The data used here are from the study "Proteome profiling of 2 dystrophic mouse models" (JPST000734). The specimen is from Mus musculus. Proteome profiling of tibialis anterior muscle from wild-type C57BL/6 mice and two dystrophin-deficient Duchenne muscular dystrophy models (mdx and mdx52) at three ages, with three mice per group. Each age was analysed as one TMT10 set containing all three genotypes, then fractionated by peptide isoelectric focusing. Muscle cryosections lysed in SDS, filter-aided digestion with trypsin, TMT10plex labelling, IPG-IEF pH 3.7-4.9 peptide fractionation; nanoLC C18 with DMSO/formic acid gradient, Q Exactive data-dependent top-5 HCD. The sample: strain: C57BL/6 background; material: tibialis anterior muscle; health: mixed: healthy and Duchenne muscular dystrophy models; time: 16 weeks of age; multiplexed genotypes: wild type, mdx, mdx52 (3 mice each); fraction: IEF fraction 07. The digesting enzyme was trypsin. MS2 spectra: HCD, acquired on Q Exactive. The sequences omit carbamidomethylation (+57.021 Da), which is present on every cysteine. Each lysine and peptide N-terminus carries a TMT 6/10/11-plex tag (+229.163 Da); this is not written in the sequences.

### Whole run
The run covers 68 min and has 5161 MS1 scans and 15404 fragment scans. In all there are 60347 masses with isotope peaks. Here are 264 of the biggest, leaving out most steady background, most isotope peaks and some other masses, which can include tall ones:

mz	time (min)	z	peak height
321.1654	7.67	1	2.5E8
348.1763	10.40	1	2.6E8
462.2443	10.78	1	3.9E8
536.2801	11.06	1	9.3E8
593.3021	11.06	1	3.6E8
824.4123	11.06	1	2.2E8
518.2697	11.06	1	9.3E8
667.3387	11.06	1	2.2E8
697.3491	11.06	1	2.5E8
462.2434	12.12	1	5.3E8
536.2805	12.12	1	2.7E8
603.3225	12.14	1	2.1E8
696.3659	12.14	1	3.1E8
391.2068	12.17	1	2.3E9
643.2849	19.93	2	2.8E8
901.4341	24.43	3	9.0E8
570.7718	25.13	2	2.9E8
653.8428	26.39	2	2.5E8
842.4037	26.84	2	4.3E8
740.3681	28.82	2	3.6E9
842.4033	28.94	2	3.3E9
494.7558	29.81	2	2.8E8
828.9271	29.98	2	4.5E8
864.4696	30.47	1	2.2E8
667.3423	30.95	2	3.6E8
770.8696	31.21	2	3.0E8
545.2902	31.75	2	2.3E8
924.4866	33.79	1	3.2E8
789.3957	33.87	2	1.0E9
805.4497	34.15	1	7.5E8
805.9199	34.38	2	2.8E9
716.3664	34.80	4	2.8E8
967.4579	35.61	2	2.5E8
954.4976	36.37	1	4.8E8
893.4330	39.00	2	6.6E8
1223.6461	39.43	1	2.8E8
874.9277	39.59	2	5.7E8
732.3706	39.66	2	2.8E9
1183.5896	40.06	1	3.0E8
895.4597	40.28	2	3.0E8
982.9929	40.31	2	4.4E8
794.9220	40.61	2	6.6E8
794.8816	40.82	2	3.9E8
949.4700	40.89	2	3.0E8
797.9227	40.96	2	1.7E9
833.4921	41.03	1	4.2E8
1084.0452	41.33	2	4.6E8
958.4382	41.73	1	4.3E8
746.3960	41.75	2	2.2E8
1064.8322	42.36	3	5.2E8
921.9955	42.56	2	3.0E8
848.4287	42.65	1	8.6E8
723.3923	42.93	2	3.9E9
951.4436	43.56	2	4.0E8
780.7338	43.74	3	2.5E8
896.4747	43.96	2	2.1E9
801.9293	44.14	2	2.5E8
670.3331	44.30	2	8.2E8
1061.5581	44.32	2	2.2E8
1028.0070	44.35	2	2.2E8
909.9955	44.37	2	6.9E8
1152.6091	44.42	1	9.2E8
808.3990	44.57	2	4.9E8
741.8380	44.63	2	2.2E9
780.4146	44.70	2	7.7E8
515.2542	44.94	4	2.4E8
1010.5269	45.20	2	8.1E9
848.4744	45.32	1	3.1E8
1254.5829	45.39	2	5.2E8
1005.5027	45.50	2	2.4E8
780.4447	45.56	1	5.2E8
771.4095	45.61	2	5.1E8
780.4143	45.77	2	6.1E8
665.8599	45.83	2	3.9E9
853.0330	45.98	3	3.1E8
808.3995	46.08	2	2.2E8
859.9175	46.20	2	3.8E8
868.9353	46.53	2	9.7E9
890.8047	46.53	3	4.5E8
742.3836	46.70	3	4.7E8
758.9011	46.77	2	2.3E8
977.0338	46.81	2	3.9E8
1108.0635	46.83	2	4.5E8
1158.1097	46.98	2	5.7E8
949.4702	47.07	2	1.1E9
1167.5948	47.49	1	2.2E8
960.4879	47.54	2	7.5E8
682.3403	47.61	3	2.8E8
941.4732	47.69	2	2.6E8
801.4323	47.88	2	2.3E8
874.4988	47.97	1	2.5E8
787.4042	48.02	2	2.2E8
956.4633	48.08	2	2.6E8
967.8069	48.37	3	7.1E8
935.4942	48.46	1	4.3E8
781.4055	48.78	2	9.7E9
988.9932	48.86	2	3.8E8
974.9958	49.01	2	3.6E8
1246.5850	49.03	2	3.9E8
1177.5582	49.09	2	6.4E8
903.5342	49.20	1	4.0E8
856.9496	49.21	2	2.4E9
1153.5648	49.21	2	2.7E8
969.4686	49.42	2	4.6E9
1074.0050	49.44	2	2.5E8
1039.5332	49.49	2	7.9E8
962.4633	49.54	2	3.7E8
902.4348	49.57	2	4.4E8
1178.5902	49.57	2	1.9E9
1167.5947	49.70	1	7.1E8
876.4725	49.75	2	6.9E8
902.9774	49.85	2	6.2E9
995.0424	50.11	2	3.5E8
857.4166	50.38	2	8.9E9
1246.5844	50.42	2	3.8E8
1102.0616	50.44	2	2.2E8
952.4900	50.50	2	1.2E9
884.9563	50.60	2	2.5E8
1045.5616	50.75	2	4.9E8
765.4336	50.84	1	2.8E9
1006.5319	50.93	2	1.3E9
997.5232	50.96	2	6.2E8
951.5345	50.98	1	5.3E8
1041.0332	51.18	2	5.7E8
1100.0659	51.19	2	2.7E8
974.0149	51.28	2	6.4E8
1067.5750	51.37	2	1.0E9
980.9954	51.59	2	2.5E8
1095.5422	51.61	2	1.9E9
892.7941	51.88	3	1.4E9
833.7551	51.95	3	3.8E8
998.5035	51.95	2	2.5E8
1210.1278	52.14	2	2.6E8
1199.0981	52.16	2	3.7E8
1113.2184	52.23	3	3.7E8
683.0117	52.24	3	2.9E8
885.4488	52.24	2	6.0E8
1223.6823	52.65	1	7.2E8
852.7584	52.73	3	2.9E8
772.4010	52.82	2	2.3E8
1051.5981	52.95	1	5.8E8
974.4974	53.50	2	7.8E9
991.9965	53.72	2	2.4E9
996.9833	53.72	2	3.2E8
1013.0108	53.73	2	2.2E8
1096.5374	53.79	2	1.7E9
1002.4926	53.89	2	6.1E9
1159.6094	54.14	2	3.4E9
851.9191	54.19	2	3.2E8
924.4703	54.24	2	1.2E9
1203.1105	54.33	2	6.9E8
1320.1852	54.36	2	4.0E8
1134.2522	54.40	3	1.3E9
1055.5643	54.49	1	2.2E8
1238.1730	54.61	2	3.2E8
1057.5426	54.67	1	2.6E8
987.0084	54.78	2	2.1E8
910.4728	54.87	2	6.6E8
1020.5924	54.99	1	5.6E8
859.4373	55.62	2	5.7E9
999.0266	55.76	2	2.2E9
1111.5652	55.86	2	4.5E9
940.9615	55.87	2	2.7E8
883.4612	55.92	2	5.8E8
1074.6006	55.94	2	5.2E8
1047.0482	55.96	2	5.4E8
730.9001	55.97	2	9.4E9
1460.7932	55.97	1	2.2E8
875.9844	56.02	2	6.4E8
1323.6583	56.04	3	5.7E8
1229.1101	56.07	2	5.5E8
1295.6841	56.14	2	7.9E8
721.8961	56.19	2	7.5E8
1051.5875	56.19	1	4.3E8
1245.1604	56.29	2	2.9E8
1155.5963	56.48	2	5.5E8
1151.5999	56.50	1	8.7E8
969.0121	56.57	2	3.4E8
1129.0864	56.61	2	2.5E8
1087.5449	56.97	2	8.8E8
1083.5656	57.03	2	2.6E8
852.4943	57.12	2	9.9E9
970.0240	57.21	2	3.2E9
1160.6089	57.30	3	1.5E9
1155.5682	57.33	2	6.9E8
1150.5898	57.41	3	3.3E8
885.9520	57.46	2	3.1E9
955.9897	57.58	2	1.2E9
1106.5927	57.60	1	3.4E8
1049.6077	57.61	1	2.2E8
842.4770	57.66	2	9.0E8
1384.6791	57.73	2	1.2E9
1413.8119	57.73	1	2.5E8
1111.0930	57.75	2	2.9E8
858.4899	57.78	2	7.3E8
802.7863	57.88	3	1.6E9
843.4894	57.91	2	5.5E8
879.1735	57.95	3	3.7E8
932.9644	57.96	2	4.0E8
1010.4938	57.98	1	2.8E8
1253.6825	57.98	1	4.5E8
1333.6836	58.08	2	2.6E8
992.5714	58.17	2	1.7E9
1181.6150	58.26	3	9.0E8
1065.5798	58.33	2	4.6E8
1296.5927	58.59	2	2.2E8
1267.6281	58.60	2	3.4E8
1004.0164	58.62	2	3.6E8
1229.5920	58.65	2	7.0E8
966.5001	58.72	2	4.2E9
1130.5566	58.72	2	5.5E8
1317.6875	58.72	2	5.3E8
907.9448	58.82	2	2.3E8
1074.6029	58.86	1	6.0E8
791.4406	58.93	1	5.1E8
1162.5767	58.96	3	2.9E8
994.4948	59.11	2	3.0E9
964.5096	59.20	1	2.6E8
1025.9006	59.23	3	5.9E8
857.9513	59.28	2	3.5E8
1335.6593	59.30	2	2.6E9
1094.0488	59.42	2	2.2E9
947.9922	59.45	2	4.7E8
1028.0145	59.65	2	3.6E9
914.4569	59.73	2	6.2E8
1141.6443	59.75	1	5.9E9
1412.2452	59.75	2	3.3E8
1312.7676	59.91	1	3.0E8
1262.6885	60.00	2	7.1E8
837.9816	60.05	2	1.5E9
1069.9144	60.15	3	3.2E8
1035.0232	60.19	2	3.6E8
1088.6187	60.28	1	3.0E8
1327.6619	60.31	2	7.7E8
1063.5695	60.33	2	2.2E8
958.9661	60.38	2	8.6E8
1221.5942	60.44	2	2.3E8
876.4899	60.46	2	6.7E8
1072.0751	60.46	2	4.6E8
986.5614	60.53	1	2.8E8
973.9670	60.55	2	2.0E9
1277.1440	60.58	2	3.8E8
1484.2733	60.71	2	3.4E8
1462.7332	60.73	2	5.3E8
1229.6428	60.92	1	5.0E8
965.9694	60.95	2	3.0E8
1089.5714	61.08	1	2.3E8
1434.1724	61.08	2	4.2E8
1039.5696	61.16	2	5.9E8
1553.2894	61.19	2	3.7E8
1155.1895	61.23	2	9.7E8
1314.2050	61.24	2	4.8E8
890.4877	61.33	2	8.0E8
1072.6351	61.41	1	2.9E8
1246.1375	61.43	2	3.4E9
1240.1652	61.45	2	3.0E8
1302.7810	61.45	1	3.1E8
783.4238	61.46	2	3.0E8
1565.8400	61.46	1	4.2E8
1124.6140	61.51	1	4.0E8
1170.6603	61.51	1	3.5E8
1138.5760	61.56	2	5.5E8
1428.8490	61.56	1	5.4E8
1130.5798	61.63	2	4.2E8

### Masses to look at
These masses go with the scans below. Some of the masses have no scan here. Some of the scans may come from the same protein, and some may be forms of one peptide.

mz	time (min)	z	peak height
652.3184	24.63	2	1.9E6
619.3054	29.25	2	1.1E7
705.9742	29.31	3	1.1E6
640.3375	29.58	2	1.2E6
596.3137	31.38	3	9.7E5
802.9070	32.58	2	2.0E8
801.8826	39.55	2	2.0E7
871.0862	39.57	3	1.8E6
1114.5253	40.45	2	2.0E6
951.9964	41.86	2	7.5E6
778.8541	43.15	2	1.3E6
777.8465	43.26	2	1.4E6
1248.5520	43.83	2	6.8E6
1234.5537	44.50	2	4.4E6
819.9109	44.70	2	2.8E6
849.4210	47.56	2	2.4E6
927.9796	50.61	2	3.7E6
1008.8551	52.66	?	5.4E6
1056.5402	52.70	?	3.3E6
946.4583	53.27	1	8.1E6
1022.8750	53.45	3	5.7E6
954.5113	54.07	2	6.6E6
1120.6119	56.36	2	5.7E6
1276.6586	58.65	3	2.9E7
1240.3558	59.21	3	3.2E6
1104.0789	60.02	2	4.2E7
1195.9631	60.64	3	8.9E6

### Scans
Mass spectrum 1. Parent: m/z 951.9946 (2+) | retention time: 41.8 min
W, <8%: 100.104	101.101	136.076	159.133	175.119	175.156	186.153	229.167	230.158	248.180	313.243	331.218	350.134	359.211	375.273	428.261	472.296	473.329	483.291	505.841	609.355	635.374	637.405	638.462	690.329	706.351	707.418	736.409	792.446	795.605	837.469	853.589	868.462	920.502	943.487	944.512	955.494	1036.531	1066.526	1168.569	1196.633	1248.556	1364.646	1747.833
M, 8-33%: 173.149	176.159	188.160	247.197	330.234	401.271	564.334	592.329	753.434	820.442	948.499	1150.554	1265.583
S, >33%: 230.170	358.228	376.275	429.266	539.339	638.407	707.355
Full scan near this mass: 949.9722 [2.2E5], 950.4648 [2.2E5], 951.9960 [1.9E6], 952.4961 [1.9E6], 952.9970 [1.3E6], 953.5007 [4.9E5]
Candidates, best first: {"QAYDLQSDN[+0.9840]VYK": "99%"}
Fragment assignments:
- y1+, 376.275
- y2+, 539.339
- y3+, 638.407
- y4+, 753.434
- y5+, 868.462
- y6+, 955.494
- y8+, 1196.633
- b1+, 358.228
- b2+, 429.266
- b3+, 592.329
- b4+, 707.355
- b5+, 820.442
- b6+, 948.499
- b8+, 1150.554
- b9+, 1265.583
- b10+, 1364.646
- y4-NH3+, 736.409
- y7-NH3+, 1066.526
- b4-NH3+, 690.329
- b9-NH3+, 1248.556
- a1+, 330.234
- a2+, 401.271
- a3+, 564.334
- a5+, 792.446
- a6+, 920.502
- precursor-NH3++, 943.487
- internal AYD, 350.134
- immonium Y, 136.076
- intact tag, 230.170

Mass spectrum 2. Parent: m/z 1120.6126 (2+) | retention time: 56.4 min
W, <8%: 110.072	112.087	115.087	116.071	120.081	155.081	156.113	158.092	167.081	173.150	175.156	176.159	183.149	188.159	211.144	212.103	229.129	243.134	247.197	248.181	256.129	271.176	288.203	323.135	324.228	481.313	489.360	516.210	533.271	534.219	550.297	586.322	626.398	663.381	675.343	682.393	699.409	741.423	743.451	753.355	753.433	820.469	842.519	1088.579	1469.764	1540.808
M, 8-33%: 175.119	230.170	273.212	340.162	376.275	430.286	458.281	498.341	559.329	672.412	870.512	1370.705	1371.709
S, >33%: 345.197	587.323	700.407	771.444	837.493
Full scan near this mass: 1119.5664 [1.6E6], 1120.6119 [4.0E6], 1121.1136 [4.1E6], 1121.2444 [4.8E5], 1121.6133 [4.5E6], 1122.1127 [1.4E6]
Candidates, best first: {"DLELAVPGTYDPNQPIIR": "99%"}
Fragment assignments:
- y1+, 175.119
- y2+, 288.203
- y4+, 498.341
- y5+, 626.398
- y7+, 837.493
- y12+, 1370.705
- y13+, 1469.764
- y14+, 1540.808
- b1+, 345.197
- b2+, 458.281
- b3+, 587.323
- b4+, 700.407
- b5+, 771.444
- b6+, 870.512
- y1-NH3+, 158.092
- y2-NH3+, 271.176
- y4-NH3+, 481.313
- y7-NH3+, 820.469
- b4-H2O+, 682.393
- b5-H2O+, 753.433
- a2+, 430.286
- a3+, 559.329
- a4+, 672.412
- a5+, 743.451
- a6+, 842.519
- internal PG, 155.081
- internal PI-CO, 183.149
- internal PI, 211.144
- internal PN, 212.103
- internal LE, 243.134
- internal PGT, 256.129
- internal PII, 324.228
- internal PNQ, 340.162
- internal PGTYD, 534.219
- internal PNQPI, 550.297
- internal PNQPII, 663.381
- immonium R-NH3, 112.087
- intact tag, 230.170
- y12+ isotope, 1371.709

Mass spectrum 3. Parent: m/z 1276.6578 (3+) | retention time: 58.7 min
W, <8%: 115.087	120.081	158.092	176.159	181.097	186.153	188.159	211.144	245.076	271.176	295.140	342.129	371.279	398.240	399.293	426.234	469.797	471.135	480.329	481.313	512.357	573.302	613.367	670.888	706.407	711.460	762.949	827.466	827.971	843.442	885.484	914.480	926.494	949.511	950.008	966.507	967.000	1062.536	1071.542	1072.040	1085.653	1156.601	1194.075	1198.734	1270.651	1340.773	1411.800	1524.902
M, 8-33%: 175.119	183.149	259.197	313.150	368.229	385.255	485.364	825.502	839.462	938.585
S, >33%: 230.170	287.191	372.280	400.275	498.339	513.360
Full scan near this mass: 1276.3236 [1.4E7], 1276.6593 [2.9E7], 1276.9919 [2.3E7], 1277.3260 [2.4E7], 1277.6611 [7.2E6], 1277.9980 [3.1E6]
Candidates, best first: {"GIIPTNLFLQDEDEDEDELAGKSPEDLPLR selected as M+1": "85%"}
Fragment assignments:
- y1+, 175.119
- y3+, 385.255
- y4+, 498.339
- y5+, 613.367
- y7+, 839.462
- y8+, 926.494
- y10+, 1340.773
- y10++, 670.888
- y11+, 1411.800
- y11++, 706.407
- y12+, 1524.902
- y12++, 762.949
- y13++, 827.466
- y15++, 949.511
- y17++, 1071.542
- b1+, 287.191
- b2+, 400.275
- b3+, 513.360
- b5+, 711.460
- b6+, 825.502
- b7+, 938.585
- b8+, 1085.653
- b9+, 1198.734
- y1-NH3+, 158.092
- y2-NH3+, 271.176
- y3-NH3+, 368.229
- y4-H2O+, 480.329
- y4-NH3+, 481.313
- y17-H2O++, 1062.536
- a1+, 259.197
- a2+, 372.280
- a3+, 485.364
- precursor-NH3+++, 1270.651
- internal IP-CO, 183.149
- internal IP, 211.144
- internal DE, 245.076
- internal PTN-H2O, 295.140
- internal PTN, 313.150
- internal PED, 342.129
- internal IPTN, 426.234
- internal PTNLF, 573.302
- immonium F, 120.081
- intact tag, 230.170
- y13++ isotope, 827.971
- y15++ isotope, 950.008
- y17++ isotope, 1072.040

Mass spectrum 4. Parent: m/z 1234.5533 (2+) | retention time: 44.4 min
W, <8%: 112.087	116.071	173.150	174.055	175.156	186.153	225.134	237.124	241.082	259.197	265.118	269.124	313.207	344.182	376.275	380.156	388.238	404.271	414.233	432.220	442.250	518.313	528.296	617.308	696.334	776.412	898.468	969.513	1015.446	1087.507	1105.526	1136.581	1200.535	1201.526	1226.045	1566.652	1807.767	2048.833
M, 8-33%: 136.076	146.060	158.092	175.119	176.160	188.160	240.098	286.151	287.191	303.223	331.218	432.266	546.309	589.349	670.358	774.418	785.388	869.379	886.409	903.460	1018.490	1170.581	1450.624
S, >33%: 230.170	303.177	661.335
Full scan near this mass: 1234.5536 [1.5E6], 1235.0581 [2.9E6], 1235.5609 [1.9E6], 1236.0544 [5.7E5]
Candidates, best first: {"TTNDLEDSYGQEW[+3.9949]TYEQR": "90%"}
Fragment assignments:
- y1+, 175.119
- y2+, 303.177
- y3+, 432.220
- y5+, 696.334
- y6+, 886.409
- y7+, 1015.446
- y9+, 1200.535
- y11+, 1450.624
- y14+, 1807.767
- b1+, 331.218
- b2+, 432.266
- b3+, 546.309
- b4+, 661.335
- b5+, 774.418
- b6+, 903.460
- b7+, 1018.490
- b8+, 1105.526
- y1-NH3+, 158.092
- y2-NH3+, 286.151
- y6-NH3+, 869.379
- b3-H2O+, 528.296
- b8-H2O+, 1087.507
- a1+, 303.223
- a2+, 404.271
- a3+, 518.313
- precursor-NH3++, 1226.045
- internal TY-CO, 237.124
- internal TY, 265.118
- immonium R-NH3, 112.087
- immonium Y, 136.076
- intact tag, 230.170

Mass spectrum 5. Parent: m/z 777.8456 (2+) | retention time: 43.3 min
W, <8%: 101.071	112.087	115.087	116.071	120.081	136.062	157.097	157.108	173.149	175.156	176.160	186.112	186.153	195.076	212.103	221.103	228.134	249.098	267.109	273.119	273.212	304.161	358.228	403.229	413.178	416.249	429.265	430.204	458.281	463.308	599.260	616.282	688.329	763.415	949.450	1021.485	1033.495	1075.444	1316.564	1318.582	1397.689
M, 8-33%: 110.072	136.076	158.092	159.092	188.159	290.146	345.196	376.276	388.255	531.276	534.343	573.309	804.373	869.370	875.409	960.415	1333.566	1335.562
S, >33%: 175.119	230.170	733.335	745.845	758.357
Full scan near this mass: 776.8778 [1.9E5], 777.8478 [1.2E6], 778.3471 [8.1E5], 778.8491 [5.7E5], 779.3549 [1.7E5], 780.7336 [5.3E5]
Candidates, best first: {"WDSDAAWGM[+15.9949]DR": "98%"}
Fragment assignments:
- y1+, 175.119
- y2+, 290.146
- b1+, 416.249
- b2+, 531.276
- b4+, 733.335
- b5+, 804.373
- b6+, 875.409
- y1-H2O+, 157.108
- y1-NH3+, 158.092
- y2-NH3+, 273.119
- y4-CH4SO+, 430.204
- y5-CH4SO+, 616.282
- y7-CH4SO+, 758.357
- y9-CH4SO+, 960.415
- y10-CH4SO+, 1075.444
- a1+, 388.255
- precursor-CH4SO++, 745.845
- immonium R-NH3, 112.087
- immonium W, 159.092
- intact tag, 230.170

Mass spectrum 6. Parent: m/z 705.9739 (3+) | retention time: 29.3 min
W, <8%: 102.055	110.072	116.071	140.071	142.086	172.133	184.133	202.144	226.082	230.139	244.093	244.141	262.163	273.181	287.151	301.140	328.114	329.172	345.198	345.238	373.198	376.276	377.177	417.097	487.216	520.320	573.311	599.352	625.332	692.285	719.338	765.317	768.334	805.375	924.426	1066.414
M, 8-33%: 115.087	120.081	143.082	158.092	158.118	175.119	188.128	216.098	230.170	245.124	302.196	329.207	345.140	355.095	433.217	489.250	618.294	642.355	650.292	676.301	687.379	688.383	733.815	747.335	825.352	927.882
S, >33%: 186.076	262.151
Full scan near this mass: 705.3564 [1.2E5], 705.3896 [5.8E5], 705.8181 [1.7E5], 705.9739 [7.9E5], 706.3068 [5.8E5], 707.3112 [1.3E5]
Candidates, best first: {"SGDEEFRGEDDLCDSR": "99%"}
Fragment assignments:
- y1+, 175.119
- y2+, 262.151
- y3+, 377.177
- y5+, 650.292
- y6+, 765.317
- y9+, 1066.414
- b3+, 489.250
- b4+, 618.294
- b5+, 747.335
- b10++, 676.301
- b11++, 733.815
- b14++, 927.882
- y1-NH3+, 158.092
- y2-H2O+, 244.141
- y2-NH3+, 245.124
- a5+, 719.338
- internal EFR, 433.217
- immonium E, 102.055
- immonium F, 120.081
- intact tag, 230.170

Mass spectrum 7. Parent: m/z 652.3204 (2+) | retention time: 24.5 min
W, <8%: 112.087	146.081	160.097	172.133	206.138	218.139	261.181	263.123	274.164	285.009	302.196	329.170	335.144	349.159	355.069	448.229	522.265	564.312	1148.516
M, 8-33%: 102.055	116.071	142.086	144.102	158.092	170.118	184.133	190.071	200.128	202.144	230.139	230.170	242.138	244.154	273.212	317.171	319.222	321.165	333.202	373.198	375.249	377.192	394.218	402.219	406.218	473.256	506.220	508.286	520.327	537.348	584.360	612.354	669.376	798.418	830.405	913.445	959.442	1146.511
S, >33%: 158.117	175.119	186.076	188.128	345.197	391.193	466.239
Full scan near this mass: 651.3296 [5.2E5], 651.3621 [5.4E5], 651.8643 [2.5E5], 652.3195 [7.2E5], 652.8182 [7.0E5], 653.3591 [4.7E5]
Candidates, best first: {"DGPLGEDSER": "99%"}
Fragment assignments:
- y1+, 175.119
- y3+, 391.193
- y4+, 506.220
- y9+, 959.442
- b1+, 345.197
- b2+, 402.219
- b4+, 612.354
- b5+, 669.376
- b6+, 798.418
- b7+, 913.445
- y1-NH3+, 158.092
- a4+, 584.360
- immonium E, 102.055
- immonium R-NH3, 112.087
- intact tag, 230.170

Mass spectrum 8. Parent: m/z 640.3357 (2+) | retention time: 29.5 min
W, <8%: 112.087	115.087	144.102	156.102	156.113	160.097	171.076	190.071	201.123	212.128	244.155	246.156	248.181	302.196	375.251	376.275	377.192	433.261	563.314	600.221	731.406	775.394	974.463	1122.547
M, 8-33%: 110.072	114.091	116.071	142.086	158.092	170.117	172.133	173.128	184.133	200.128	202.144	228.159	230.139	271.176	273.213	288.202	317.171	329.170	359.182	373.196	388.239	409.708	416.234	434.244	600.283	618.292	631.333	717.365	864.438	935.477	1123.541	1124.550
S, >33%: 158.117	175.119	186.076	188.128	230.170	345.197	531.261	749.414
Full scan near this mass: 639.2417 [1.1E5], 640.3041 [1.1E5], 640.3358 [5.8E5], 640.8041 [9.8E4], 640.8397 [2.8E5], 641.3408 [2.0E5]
Candidates, best first: {"DAN[+0.9840]SVTSSLR": "99%"}
Fragment assignments:
- y1+, 175.119
- y2+, 288.202
- y5+, 563.314
- y7+, 749.414
- y8+, 864.438
- y9+, 935.477
- b1+, 345.197
- b2+, 416.234
- b3+, 531.261
- b4+, 618.292
- b5+, 717.365
- y1-NH3+, 158.092
- y2-NH3+, 271.176
- y7-H2O+, 731.406
- b4-H2O+, 600.283
- b8-H2O+, 974.463
- a2+, 388.239
- precursor-H2O++, 631.333
- internal VT-CO, 173.128
- internal VT, 201.123
- immonium R-NH3, 112.087
- intact tag, 230.170

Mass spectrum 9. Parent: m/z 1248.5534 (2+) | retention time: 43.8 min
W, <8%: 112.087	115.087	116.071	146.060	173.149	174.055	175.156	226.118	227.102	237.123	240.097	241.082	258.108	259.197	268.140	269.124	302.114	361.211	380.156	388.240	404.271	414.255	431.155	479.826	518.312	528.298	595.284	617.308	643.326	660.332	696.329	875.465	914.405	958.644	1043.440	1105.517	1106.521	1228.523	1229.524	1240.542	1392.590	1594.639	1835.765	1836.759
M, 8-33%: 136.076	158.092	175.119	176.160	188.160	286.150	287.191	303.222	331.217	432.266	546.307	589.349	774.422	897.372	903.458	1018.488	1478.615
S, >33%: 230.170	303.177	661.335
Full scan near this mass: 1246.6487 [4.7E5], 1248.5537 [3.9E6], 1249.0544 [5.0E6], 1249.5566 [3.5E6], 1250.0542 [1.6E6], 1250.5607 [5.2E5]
Relative to scan 4, the neutral mass is about 28.00 Da heavier. Shared peaks include that scan's b4+, b5+, b6+, b7+, b8+, y1+, y2+ and y5+. Shifted by that mass: scan 4's y6+ to 914.405, y7+ to 1043.440, y9+ to 1228.523, y11+ to 1478.615, y14+ to 1835.765.
Candidates, best first: {"TTNDLEDSYGQEW[+31.9898]TYEQR": "90%"}
Fragment assignments:
- y1+, 175.119
- y2+, 303.177
- y4+, 595.284
- y5+, 696.329
- y6+, 914.405
- y7+, 1043.440
- y9+, 1228.523
- y11+, 1478.615
- y14+, 1835.765
- b1+, 331.217
- b2+, 432.266
- b3+, 546.307
- b4+, 661.335
- b5+, 774.422
- b6+, 903.458
- b7+, 1018.488
- b8+, 1105.517
- y1-NH3+, 158.092
- y2-NH3+, 286.150
- y6-NH3+, 897.372
- b2-H2O+, 414.255
- b3-H2O+, 528.298
- b4-H2O+, 643.326
- a1+, 303.222
- a2+, 404.271
- a3+, 518.312
- a6+, 875.465
- internal QE-H2O, 240.097
- internal QE, 258.108
- immonium R-NH3, 112.087
- immonium Y, 136.076
- intact tag, 230.170
- b8+ isotope, 1106.521
- y9+ isotope, 1229.524
- y14+ isotope, 1836.759

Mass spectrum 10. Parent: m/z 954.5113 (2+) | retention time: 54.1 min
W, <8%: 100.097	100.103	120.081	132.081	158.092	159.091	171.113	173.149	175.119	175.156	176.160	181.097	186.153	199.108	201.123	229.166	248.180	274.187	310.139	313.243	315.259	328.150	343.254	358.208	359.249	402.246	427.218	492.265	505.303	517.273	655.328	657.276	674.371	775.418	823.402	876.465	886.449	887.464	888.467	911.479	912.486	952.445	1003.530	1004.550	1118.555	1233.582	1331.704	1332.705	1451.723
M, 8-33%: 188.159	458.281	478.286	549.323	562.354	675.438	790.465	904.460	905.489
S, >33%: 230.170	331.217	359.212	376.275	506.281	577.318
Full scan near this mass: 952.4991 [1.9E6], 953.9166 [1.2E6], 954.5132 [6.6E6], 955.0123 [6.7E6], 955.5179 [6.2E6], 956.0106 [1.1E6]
Candidates, best first: {"EFAPTEVN[+0.9840]DIWK": "99%"}
Fragment assignments:
- y1+, 376.275
- y2+, 562.354
- y3+, 675.438
- y4+, 790.465
- y5+, 905.489
- y9+, 1331.704
- b1+, 359.212
- b2+, 506.281
- b3+, 577.318
- b4+, 674.371
- b5+, 775.418
- b6+, 904.460
- b7+, 1003.530
- b8+, 1118.555
- b9+, 1233.582
- y1-NH3+, 359.249
- y5-NH3+, 888.467
- b6-H2O+, 886.449
- a1+, 331.217
- a2+, 478.286
- a3+, 549.323
- a6+, 876.465
- internal PT-CO, 171.113
- internal PT-H2O, 181.097
- internal PT, 199.108
- internal PTE-H2O, 310.139
- internal PTE, 328.150
- internal PTEV, 427.218
- internal PTEVN[+0.9840]D, 657.276
- immonium F, 120.081
- immonium W, 159.091
- intact tag, 230.170
- y9+ isotope, 1332.705

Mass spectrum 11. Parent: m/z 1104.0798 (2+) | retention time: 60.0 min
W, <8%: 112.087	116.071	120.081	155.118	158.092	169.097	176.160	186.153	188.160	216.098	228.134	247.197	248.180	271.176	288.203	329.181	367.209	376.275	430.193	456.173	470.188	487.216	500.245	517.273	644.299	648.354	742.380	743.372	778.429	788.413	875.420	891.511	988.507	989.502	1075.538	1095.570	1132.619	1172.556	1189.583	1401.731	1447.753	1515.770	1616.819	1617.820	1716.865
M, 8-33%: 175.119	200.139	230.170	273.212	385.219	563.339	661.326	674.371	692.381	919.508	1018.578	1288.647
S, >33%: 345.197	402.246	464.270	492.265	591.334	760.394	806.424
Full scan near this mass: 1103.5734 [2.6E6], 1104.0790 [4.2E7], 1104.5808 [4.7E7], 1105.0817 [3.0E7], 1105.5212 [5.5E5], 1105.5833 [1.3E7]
Candidates, best first: {"DFVTNLVNSLDVGSDNIR": "99%"}
Fragment assignments:
- y1+, 175.119
- y2+, 288.203
- y3+, 402.246
- y4+, 517.273
- y6+, 661.326
- y7+, 760.394
- y8+, 875.420
- y9+, 988.507
- y10+, 1075.538
- y11+, 1189.583
- y12+, 1288.647
- y13+, 1401.731
- y14+, 1515.770
- y15+, 1616.819
- b1+, 345.197
- b2+, 492.265
- b3+, 591.334
- b4+, 692.381
- b5+, 806.424
- b6+, 919.508
- b7+, 1018.578
- b8+, 1132.619
- b11+, 1447.753
- y1-NH3+, 158.092
- y2-NH3+, 271.176
- y3-NH3+, 385.219
- y4-NH3+, 500.245
- y6-NH3+, 644.299
- y7-H2O+, 742.380
- y7-NH3+, 743.372
- y11-NH3+, 1172.556
- b4-H2O+, 674.371
- b5-H2O+, 788.413
- a2+, 464.270
- a3+, 563.339
- a5+, 778.429
- a6+, 891.511
- precursor-NH3++, 1095.570
- internal NL-CO, 200.139
- internal TN, 216.098
- internal NL, 228.134
- internal TNL, 329.181
- internal NSLD, 430.193
- immonium R-NH3, 112.087
- immonium F, 120.081
- intact tag, 230.170
- y9+ isotope, 989.502
- y15+ isotope, 1617.820

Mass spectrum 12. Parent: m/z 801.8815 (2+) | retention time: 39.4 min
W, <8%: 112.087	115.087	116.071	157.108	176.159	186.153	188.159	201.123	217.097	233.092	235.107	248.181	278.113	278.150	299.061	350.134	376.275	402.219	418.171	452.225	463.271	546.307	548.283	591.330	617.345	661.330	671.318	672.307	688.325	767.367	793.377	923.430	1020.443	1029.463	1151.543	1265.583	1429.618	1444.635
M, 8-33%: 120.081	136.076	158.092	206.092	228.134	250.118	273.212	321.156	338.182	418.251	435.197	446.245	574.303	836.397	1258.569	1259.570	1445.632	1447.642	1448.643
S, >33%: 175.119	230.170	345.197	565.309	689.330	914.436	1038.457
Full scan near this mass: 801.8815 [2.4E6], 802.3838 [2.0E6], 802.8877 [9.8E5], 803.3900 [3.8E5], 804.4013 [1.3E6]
Candidates, best first: {"N[+0.9840]TQDFSDINYR": "99%"}
Fragment assignments:
- y1+, 175.119
- y2+, 338.182
- y3+, 452.225
- y4+, 565.309
- y6+, 767.367
- y7+, 914.436
- y8+, 1029.463
- y10+, 1258.569
- b1+, 345.197
- b2+, 446.245
- b3+, 574.303
- b4+, 689.330
- b5+, 836.397
- b6+, 923.430
- b7+, 1038.457
- b8+, 1151.543
- b9+, 1265.583
- y1-H2O+, 157.108
- y1-NH3+, 158.092
- y2-NH3+, 321.156
- y3-NH3+, 435.197
- y4-NH3+, 548.283
- b4-H2O+, 671.318
- b4-NH3+, 672.307
- b7-H2O+, 1020.443
- a2+, 418.251
- a3+, 546.307
- precursor-NH3++, 793.377
- internal FS-H2O, 217.097
- internal IN, 228.134
- internal FS, 235.107
- internal NY-CO, 250.118
- internal NY, 278.113
- internal DFS, 350.134
- immonium R-NH3, 112.087
- immonium F, 120.081
- immonium Y, 136.076
- intact tag, 230.170
- y10+ isotope, 1259.570

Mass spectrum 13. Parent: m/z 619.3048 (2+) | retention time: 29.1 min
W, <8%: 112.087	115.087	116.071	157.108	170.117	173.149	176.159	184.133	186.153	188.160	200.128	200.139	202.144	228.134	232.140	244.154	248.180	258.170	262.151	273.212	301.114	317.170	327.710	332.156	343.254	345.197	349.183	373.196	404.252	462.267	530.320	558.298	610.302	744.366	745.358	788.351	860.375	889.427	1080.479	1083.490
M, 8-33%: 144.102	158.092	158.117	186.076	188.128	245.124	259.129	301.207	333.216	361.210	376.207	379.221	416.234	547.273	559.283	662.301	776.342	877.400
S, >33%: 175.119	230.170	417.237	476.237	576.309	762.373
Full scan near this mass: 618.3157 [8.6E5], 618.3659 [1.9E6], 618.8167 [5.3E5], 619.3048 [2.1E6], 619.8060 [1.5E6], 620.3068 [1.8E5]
Candidates, best first: {"MN[+0.9840]ADNLSSR": "99%"}
Fragment assignments:
- y1+, 175.119
- y2+, 262.151
- y3+, 349.183
- y4+, 462.267
- y5+, 576.309
- y7+, 762.373
- y8+, 877.400
- b1+, 361.210
- b2+, 476.237
- b3+, 547.273
- b4+, 662.301
- b5+, 776.342
- b6+, 889.427
- y1-H2O+, 157.108
- y1-NH3+, 158.092
- y2-NH3+, 245.124
- y3-NH3+, 332.156
- y5-H2O+, 558.298
- y5-NH3+, 559.283
- y7-H2O+, 744.366
- y8-NH3+, 860.375
- a1+, 333.216
- precursor-H2O++, 610.302
- internal NL-CO, 200.139
- internal NL, 228.134
- internal ADN, 301.114
- immonium R-NH3, 112.087
- intact tag, 230.170

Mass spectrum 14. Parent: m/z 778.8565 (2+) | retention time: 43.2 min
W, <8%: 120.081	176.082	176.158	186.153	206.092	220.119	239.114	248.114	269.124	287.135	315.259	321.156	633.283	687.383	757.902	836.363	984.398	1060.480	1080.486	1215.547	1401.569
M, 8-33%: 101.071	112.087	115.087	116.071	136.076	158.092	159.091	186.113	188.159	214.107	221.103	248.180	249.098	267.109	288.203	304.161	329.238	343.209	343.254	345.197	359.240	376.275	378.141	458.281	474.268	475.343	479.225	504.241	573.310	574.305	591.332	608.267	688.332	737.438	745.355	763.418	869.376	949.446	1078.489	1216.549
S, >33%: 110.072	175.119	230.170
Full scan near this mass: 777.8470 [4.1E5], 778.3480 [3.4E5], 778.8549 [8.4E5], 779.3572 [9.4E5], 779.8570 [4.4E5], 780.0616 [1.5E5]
Candidates, best first: {"IDDN[+0.9840]GWGCAYR": "99%"}
Fragment assignments:
- y1+, 175.119
- y7+, 869.376
- y8+, 984.398
- b1+, 343.254
- b2+, 458.281
- b3+, 573.310
- b4+, 688.332
- b5+, 745.355
- y1-NH3+, 158.092
- y2-NH3+, 321.156
- a1+, 315.259
- immonium R-NH3, 112.087
- immonium Y, 136.076
- immonium W, 159.091
- intact tag, 230.170

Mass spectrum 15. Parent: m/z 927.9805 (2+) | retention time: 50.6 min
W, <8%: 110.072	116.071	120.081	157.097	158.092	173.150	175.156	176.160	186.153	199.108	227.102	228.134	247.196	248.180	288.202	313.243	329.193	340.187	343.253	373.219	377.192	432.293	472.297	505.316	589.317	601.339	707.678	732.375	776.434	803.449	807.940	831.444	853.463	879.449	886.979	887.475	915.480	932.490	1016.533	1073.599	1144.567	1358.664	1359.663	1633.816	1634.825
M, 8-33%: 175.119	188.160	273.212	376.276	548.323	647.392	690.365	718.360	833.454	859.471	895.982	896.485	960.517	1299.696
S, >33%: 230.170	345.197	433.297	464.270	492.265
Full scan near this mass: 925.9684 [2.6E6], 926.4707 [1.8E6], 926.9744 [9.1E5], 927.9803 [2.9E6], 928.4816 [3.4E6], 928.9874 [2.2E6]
Candidates, best first: {"DFPELTM[+15.9949]EVDGK": "99%"}
Fragment assignments:
- y1+, 376.276
- y2+, 433.297
- y3+, 548.323
- y4+, 647.392
- y5+, 776.434
- b1+, 345.197
- b2+, 492.265
- b3+, 589.317
- b4+, 718.360
- b5+, 831.444
- b6+, 932.490
- y6-CH4SO+, 859.471
- y7-CH4SO+, 960.517
- y8-CH4SO+, 1073.599
- y10-CH4SO+, 1299.696
- b8-CH4SO+, 1144.567
- b10-CH4SO+, 1358.664
- a2+, 464.270
- a4+, 690.365
- a5+, 803.449
- precursor-CH4SO++, 895.982
- internal PE-CO, 199.108
- internal PE, 227.102
- internal PEL, 340.187
- immonium F, 120.081
- intact tag, 230.170
- precursor-CH4SO++ isotope, 896.485
- b10-CH4SO+ isotope, 1359.663

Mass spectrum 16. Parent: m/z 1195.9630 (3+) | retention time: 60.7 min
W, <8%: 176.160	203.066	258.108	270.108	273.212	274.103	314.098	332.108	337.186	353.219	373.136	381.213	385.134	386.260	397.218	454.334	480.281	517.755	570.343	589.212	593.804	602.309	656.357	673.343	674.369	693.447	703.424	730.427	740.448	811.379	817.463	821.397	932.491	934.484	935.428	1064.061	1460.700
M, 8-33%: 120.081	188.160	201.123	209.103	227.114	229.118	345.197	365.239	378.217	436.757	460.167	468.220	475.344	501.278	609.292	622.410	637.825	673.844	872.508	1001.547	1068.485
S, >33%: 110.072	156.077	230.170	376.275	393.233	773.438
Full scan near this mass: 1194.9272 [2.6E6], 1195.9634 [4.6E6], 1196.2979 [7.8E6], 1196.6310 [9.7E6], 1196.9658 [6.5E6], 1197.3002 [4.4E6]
Candidates, best first: {"YPPSVVESDAADIVFLIDSSDAVKPDGIAH": "90%"}
Fragment assignments:
- y1+, 156.077
- y2+, 227.114
- y4+, 397.218
- y6+, 609.292
- b1+, 393.233
- b4+, 674.369
- b5+, 773.438
- b6+, 872.508
- b7+, 1001.547
- b12+, 1460.700
- y2-H2O+, 209.103
- b4-H2O+, 656.357
- a1+, 365.239
- internal DAA, 258.108
- internal PDG, 270.108
- internal SDA, 274.103
- internal ESD-H2O, 314.098
- internal ESD, 332.108
- internal DAAD, 373.136
- internal PPSV, 381.213
- internal PPSVV, 480.281
- internal KPD, 570.343
- immonium H, 110.072
- immonium F, 120.081
- intact tag, 230.170

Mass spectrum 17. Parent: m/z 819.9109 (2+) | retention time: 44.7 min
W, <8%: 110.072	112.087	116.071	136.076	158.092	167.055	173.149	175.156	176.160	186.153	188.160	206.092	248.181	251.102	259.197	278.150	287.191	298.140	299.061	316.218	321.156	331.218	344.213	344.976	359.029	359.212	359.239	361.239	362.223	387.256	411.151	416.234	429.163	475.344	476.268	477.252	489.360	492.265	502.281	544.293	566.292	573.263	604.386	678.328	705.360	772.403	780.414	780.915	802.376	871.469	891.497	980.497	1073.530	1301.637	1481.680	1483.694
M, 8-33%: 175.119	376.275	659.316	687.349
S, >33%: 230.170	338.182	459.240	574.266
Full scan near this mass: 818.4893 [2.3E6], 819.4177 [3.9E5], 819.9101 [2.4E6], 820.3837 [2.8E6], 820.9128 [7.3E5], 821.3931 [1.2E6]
Candidates, best first: {"EGQN[+0.9840]LVSDIDYR": "98%"}
Fragment assignments:
- y1+, 175.119
- y2+, 338.182
- y4+, 566.292
- y8+, 980.497
- b1+, 359.212
- b2+, 416.234
- b3+, 544.293
- b4+, 659.316
- b5+, 772.403
- b6+, 871.469
- b8+, 1073.530
- b10+, 1301.637
- y1-NH3+, 158.092
- y2-NH3+, 321.156
- a1+, 331.218
- immonium R-NH3, 112.087
- immonium Y, 136.076
- intact tag, 230.170

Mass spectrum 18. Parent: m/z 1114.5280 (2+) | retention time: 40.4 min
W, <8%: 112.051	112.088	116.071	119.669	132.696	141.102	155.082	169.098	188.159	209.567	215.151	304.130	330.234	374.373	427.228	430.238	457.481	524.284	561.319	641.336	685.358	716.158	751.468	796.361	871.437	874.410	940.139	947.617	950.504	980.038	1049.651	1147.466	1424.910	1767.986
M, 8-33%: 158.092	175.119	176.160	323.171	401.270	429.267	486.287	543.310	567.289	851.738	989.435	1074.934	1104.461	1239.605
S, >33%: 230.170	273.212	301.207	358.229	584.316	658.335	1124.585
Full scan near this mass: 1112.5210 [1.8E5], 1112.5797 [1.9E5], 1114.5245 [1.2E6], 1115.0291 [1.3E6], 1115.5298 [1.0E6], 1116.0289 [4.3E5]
Candidates, best first: {"AGAGGDSEDDGPVWTPGPASR": "99%"}
Fragment assignments:
- y1+, 175.119
- y4+, 430.238
- y6+, 584.316
- y7+, 685.358
- y8+, 871.437
- y11+, 1124.585
- y12+, 1239.605
- b1+, 301.207
- b2+, 358.229
- b3+, 429.267
- b4+, 486.287
- b5+, 543.310
- b6+, 658.335
- b8+, 874.410
- b9+, 989.435
- b10+, 1104.461
- y1-NH3+, 158.092
- y6-NH3+, 567.289
- a1+, 273.212
- a2+, 330.234
- a3+, 401.270
- internal PA-CO, 141.102
- internal GP, 155.082
- internal PA, 169.098
- internal PGPA, 323.171
- immonium R-NH3, 112.088
- intact tag, 230.170

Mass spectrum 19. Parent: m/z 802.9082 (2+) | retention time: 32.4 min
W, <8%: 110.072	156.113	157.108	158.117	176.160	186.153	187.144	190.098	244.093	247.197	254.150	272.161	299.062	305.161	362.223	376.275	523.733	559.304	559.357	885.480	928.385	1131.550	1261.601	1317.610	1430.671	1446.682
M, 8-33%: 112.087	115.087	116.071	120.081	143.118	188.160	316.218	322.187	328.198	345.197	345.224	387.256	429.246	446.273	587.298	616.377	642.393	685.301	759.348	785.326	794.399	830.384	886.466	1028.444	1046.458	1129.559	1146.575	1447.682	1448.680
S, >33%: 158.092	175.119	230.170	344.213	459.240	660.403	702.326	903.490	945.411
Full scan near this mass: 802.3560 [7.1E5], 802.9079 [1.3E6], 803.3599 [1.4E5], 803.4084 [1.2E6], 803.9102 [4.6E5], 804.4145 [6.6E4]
Candidates, best first: {"NDQDQDTITGLR": "99%"}
Fragment assignments:
- y1+, 175.119
- y3+, 345.224
- y4+, 446.273
- y5+, 559.357
- y6+, 660.403
- y8+, 903.490
- y10+, 1146.575
- y11+, 1261.601
- b1+, 344.213
- b2+, 459.240
- b3+, 587.298
- b4+, 702.326
- b5+, 830.384
- b6+, 945.411
- b7+, 1046.458
- b10+, 1317.610
- y1-H2O+, 157.108
- y1-NH3+, 158.092
- y3-NH3+, 328.198
- y4-NH3+, 429.246
- y6-H2O+, 642.393
- y8-H2O+, 885.480
- y8-NH3+, 886.466
- b4-NH3+, 685.301
- b6-NH3+, 928.385
- b7-H2O+, 1028.444
- a1+, 316.218
- a3+, 559.304
- precursor-NH3++, 794.399
- internal DQ, 244.093
- internal ITG-H2O, 254.150
- internal ITG, 272.161
- immonium R-NH3, 112.087
- intact tag, 230.170

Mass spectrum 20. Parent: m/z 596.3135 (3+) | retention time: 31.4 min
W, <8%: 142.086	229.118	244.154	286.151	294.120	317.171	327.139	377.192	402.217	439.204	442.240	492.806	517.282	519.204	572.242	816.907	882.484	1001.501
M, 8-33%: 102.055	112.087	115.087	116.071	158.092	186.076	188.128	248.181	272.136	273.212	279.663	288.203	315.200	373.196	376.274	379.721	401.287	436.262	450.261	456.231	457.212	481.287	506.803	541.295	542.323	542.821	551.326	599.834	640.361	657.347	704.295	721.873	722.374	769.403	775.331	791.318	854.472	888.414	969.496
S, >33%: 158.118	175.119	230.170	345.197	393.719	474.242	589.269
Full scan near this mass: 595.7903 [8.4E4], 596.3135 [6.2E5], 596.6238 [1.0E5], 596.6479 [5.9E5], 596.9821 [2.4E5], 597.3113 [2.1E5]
Candidates, best first: {"N[+0.9840]GRVEIIAN[+0.9840]DQGNR": "99%"}
Fragment assignments:
- y1+, 175.119
- y4+, 474.242
- y5+, 589.269
- y6+, 704.295
- y7+, 775.331
- y8+, 888.414
- y9+, 1001.501
- y13++, 721.873
- b1+, 345.197
- b2+, 402.217
- b3++, 279.663
- b5++, 393.719
- b6++, 450.261
- b7++, 506.803
- b8++, 542.323
- b9++, 599.834
- b10++, 657.347
- y1-NH3+, 158.092
- y2-NH3+, 272.136
- y4-H2O+, 456.231
- y4-NH3+, 457.212
- y5-NH3+, 572.242
- b3-NH3+, 541.295
- b4-NH3+, 640.361
- b5-NH3+, 769.403
- b6-NH3+, 882.484
- internal VE, 229.118
- internal GRVE, 442.240
- immonium E, 102.055
- immonium R-NH3, 112.087
- intact tag, 230.170
- b8++ isotope, 542.821
- y13++ isotope, 722.374

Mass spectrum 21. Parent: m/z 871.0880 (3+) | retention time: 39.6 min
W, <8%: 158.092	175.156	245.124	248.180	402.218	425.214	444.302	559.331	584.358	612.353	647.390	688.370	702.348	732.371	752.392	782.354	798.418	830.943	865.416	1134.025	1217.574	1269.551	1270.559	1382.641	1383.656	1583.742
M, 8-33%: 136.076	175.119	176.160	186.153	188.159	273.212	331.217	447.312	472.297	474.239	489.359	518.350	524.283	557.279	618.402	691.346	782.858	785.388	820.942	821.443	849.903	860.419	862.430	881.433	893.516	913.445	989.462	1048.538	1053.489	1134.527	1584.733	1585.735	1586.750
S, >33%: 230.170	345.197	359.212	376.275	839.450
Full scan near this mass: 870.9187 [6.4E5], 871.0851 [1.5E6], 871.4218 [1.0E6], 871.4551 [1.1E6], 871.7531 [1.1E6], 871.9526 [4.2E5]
Candidates, best first: {"DGPLGEDSERYDEEE[+14.0157]EAAK": "30%", "DGPLGEDSERYDEE[+14.0157]EEAAK": "30%", "DGPLGEDSERYDE[+14.0157]EEEAAK": "25%"}
Localization is not certain.
Fragment assignments under the best match:
- y1+, 376.275
- y2+, 447.312
- y3+, 518.350
- y4+, 647.390
- y7+, 1048.538
- y12++, 849.903
- y18++, 1134.025
- b1+, 345.197
- b2+, 402.218
- b4+, 612.353
- b6+, 798.418
- b7+, 913.445
- b12++, 782.354
- a4+, 584.358
- precursor-NH3+++, 865.416
- immonium Y, 136.076
- intact tag, 230.170
- b12++ isotope, 782.858
- y18++ isotope, 1134.527

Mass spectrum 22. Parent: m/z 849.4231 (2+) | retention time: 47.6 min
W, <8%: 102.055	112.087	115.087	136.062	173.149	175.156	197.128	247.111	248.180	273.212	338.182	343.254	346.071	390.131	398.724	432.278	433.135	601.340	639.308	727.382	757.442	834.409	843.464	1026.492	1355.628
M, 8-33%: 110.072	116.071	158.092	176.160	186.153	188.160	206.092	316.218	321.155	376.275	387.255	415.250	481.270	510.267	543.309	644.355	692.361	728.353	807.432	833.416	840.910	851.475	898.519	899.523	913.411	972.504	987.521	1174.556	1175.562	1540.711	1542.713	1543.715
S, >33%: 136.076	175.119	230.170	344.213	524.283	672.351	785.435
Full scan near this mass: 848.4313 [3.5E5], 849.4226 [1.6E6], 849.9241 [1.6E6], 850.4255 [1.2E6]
Candidates, best first: unassigned

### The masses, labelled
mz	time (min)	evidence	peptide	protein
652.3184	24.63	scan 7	DGPLGEDSER	Gys1
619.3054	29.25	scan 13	MN[+0.9840]ADNLSSR	Neb
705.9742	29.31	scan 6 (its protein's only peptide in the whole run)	SGDEEFRGEDDLCDSR	Akap8 (rests on one peptide)
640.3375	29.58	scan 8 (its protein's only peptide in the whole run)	DAN[+0.9840]SVTSSLR	Bzw2 (rests on one peptide)
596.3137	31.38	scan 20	N[+0.9840]GRVEIIAN[+0.9840]DQGNR	Hspa5
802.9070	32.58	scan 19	NDQDQDTITGLR	Neb
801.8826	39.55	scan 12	N[+0.9840]TQDFSDINYR	Neb
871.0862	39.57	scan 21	DGPLGEDSERYDEEE[+14.0157]EAAK (site uncertain)	Gys1
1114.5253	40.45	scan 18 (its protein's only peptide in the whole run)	AGAGGDSEDDGPVWTPGPASR	Alpk3 (rests on one peptide)
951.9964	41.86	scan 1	QAYDLQSDN[+0.9840]VYK	Neb
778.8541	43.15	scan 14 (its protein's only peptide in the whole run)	IDDN[+0.9840]GWGCAYR	Ufsp2 (rests on one peptide)
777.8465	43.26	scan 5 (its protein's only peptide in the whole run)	WDSDAAWGM[+15.9949]DR	Arfgap2 (rests on one peptide)
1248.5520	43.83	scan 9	TTNDLEDSYGQEW[+31.9898]TYEQR	Atp1a2
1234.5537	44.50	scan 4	TTNDLEDSYGQEW[+3.9949]TYEQR	Atp1a2
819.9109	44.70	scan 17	EGQN[+0.9840]LVSDIDYR	Neb
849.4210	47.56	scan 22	no label	-
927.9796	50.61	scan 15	DFPELTM[+15.9949]EVDGK	Atp6v1a
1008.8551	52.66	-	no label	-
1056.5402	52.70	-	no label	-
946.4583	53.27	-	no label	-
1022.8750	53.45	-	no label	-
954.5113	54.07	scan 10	EFAPTEVN[+0.9840]DIWK	Klhl41
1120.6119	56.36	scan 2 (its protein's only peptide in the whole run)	DLELAVPGTYDPNQPIIR	Mtor (rests on one peptide)
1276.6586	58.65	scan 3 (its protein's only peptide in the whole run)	GIIPTNLFLQDEDEDEDELAGKSPEDLPLR selected as M+1	Wfs1 (rests on one peptide)
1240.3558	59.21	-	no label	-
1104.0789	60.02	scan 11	DFVTNLVNSLDVGSDNIR	Col6a3
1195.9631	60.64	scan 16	YPPSVVESDAADIVFLIDSSDAVKPDGIAH	Col6a3

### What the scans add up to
- Scans 1, 12, 13, 17 and 19: 5 peptides of Nebulin (Neb, A0A571BF58). These scans cover residues 297-305, 2640-2651, 5037-5048, 7316-7326 and 7340-7351 of its 7523 residues.
- Scans 7 and 21: 2 peptides of Glycogen [starch] synthase, muscle (Gys1, Q9Z1E4). These scans cover residues 665-683 of its 738 residues.
- Scans 11 and 16: 2 peptides of Collagen alpha-3(VI) chain (Col6a3, E9PWQ3). These scans cover residues 659-676 and 1422-1451 of its 3284 residues.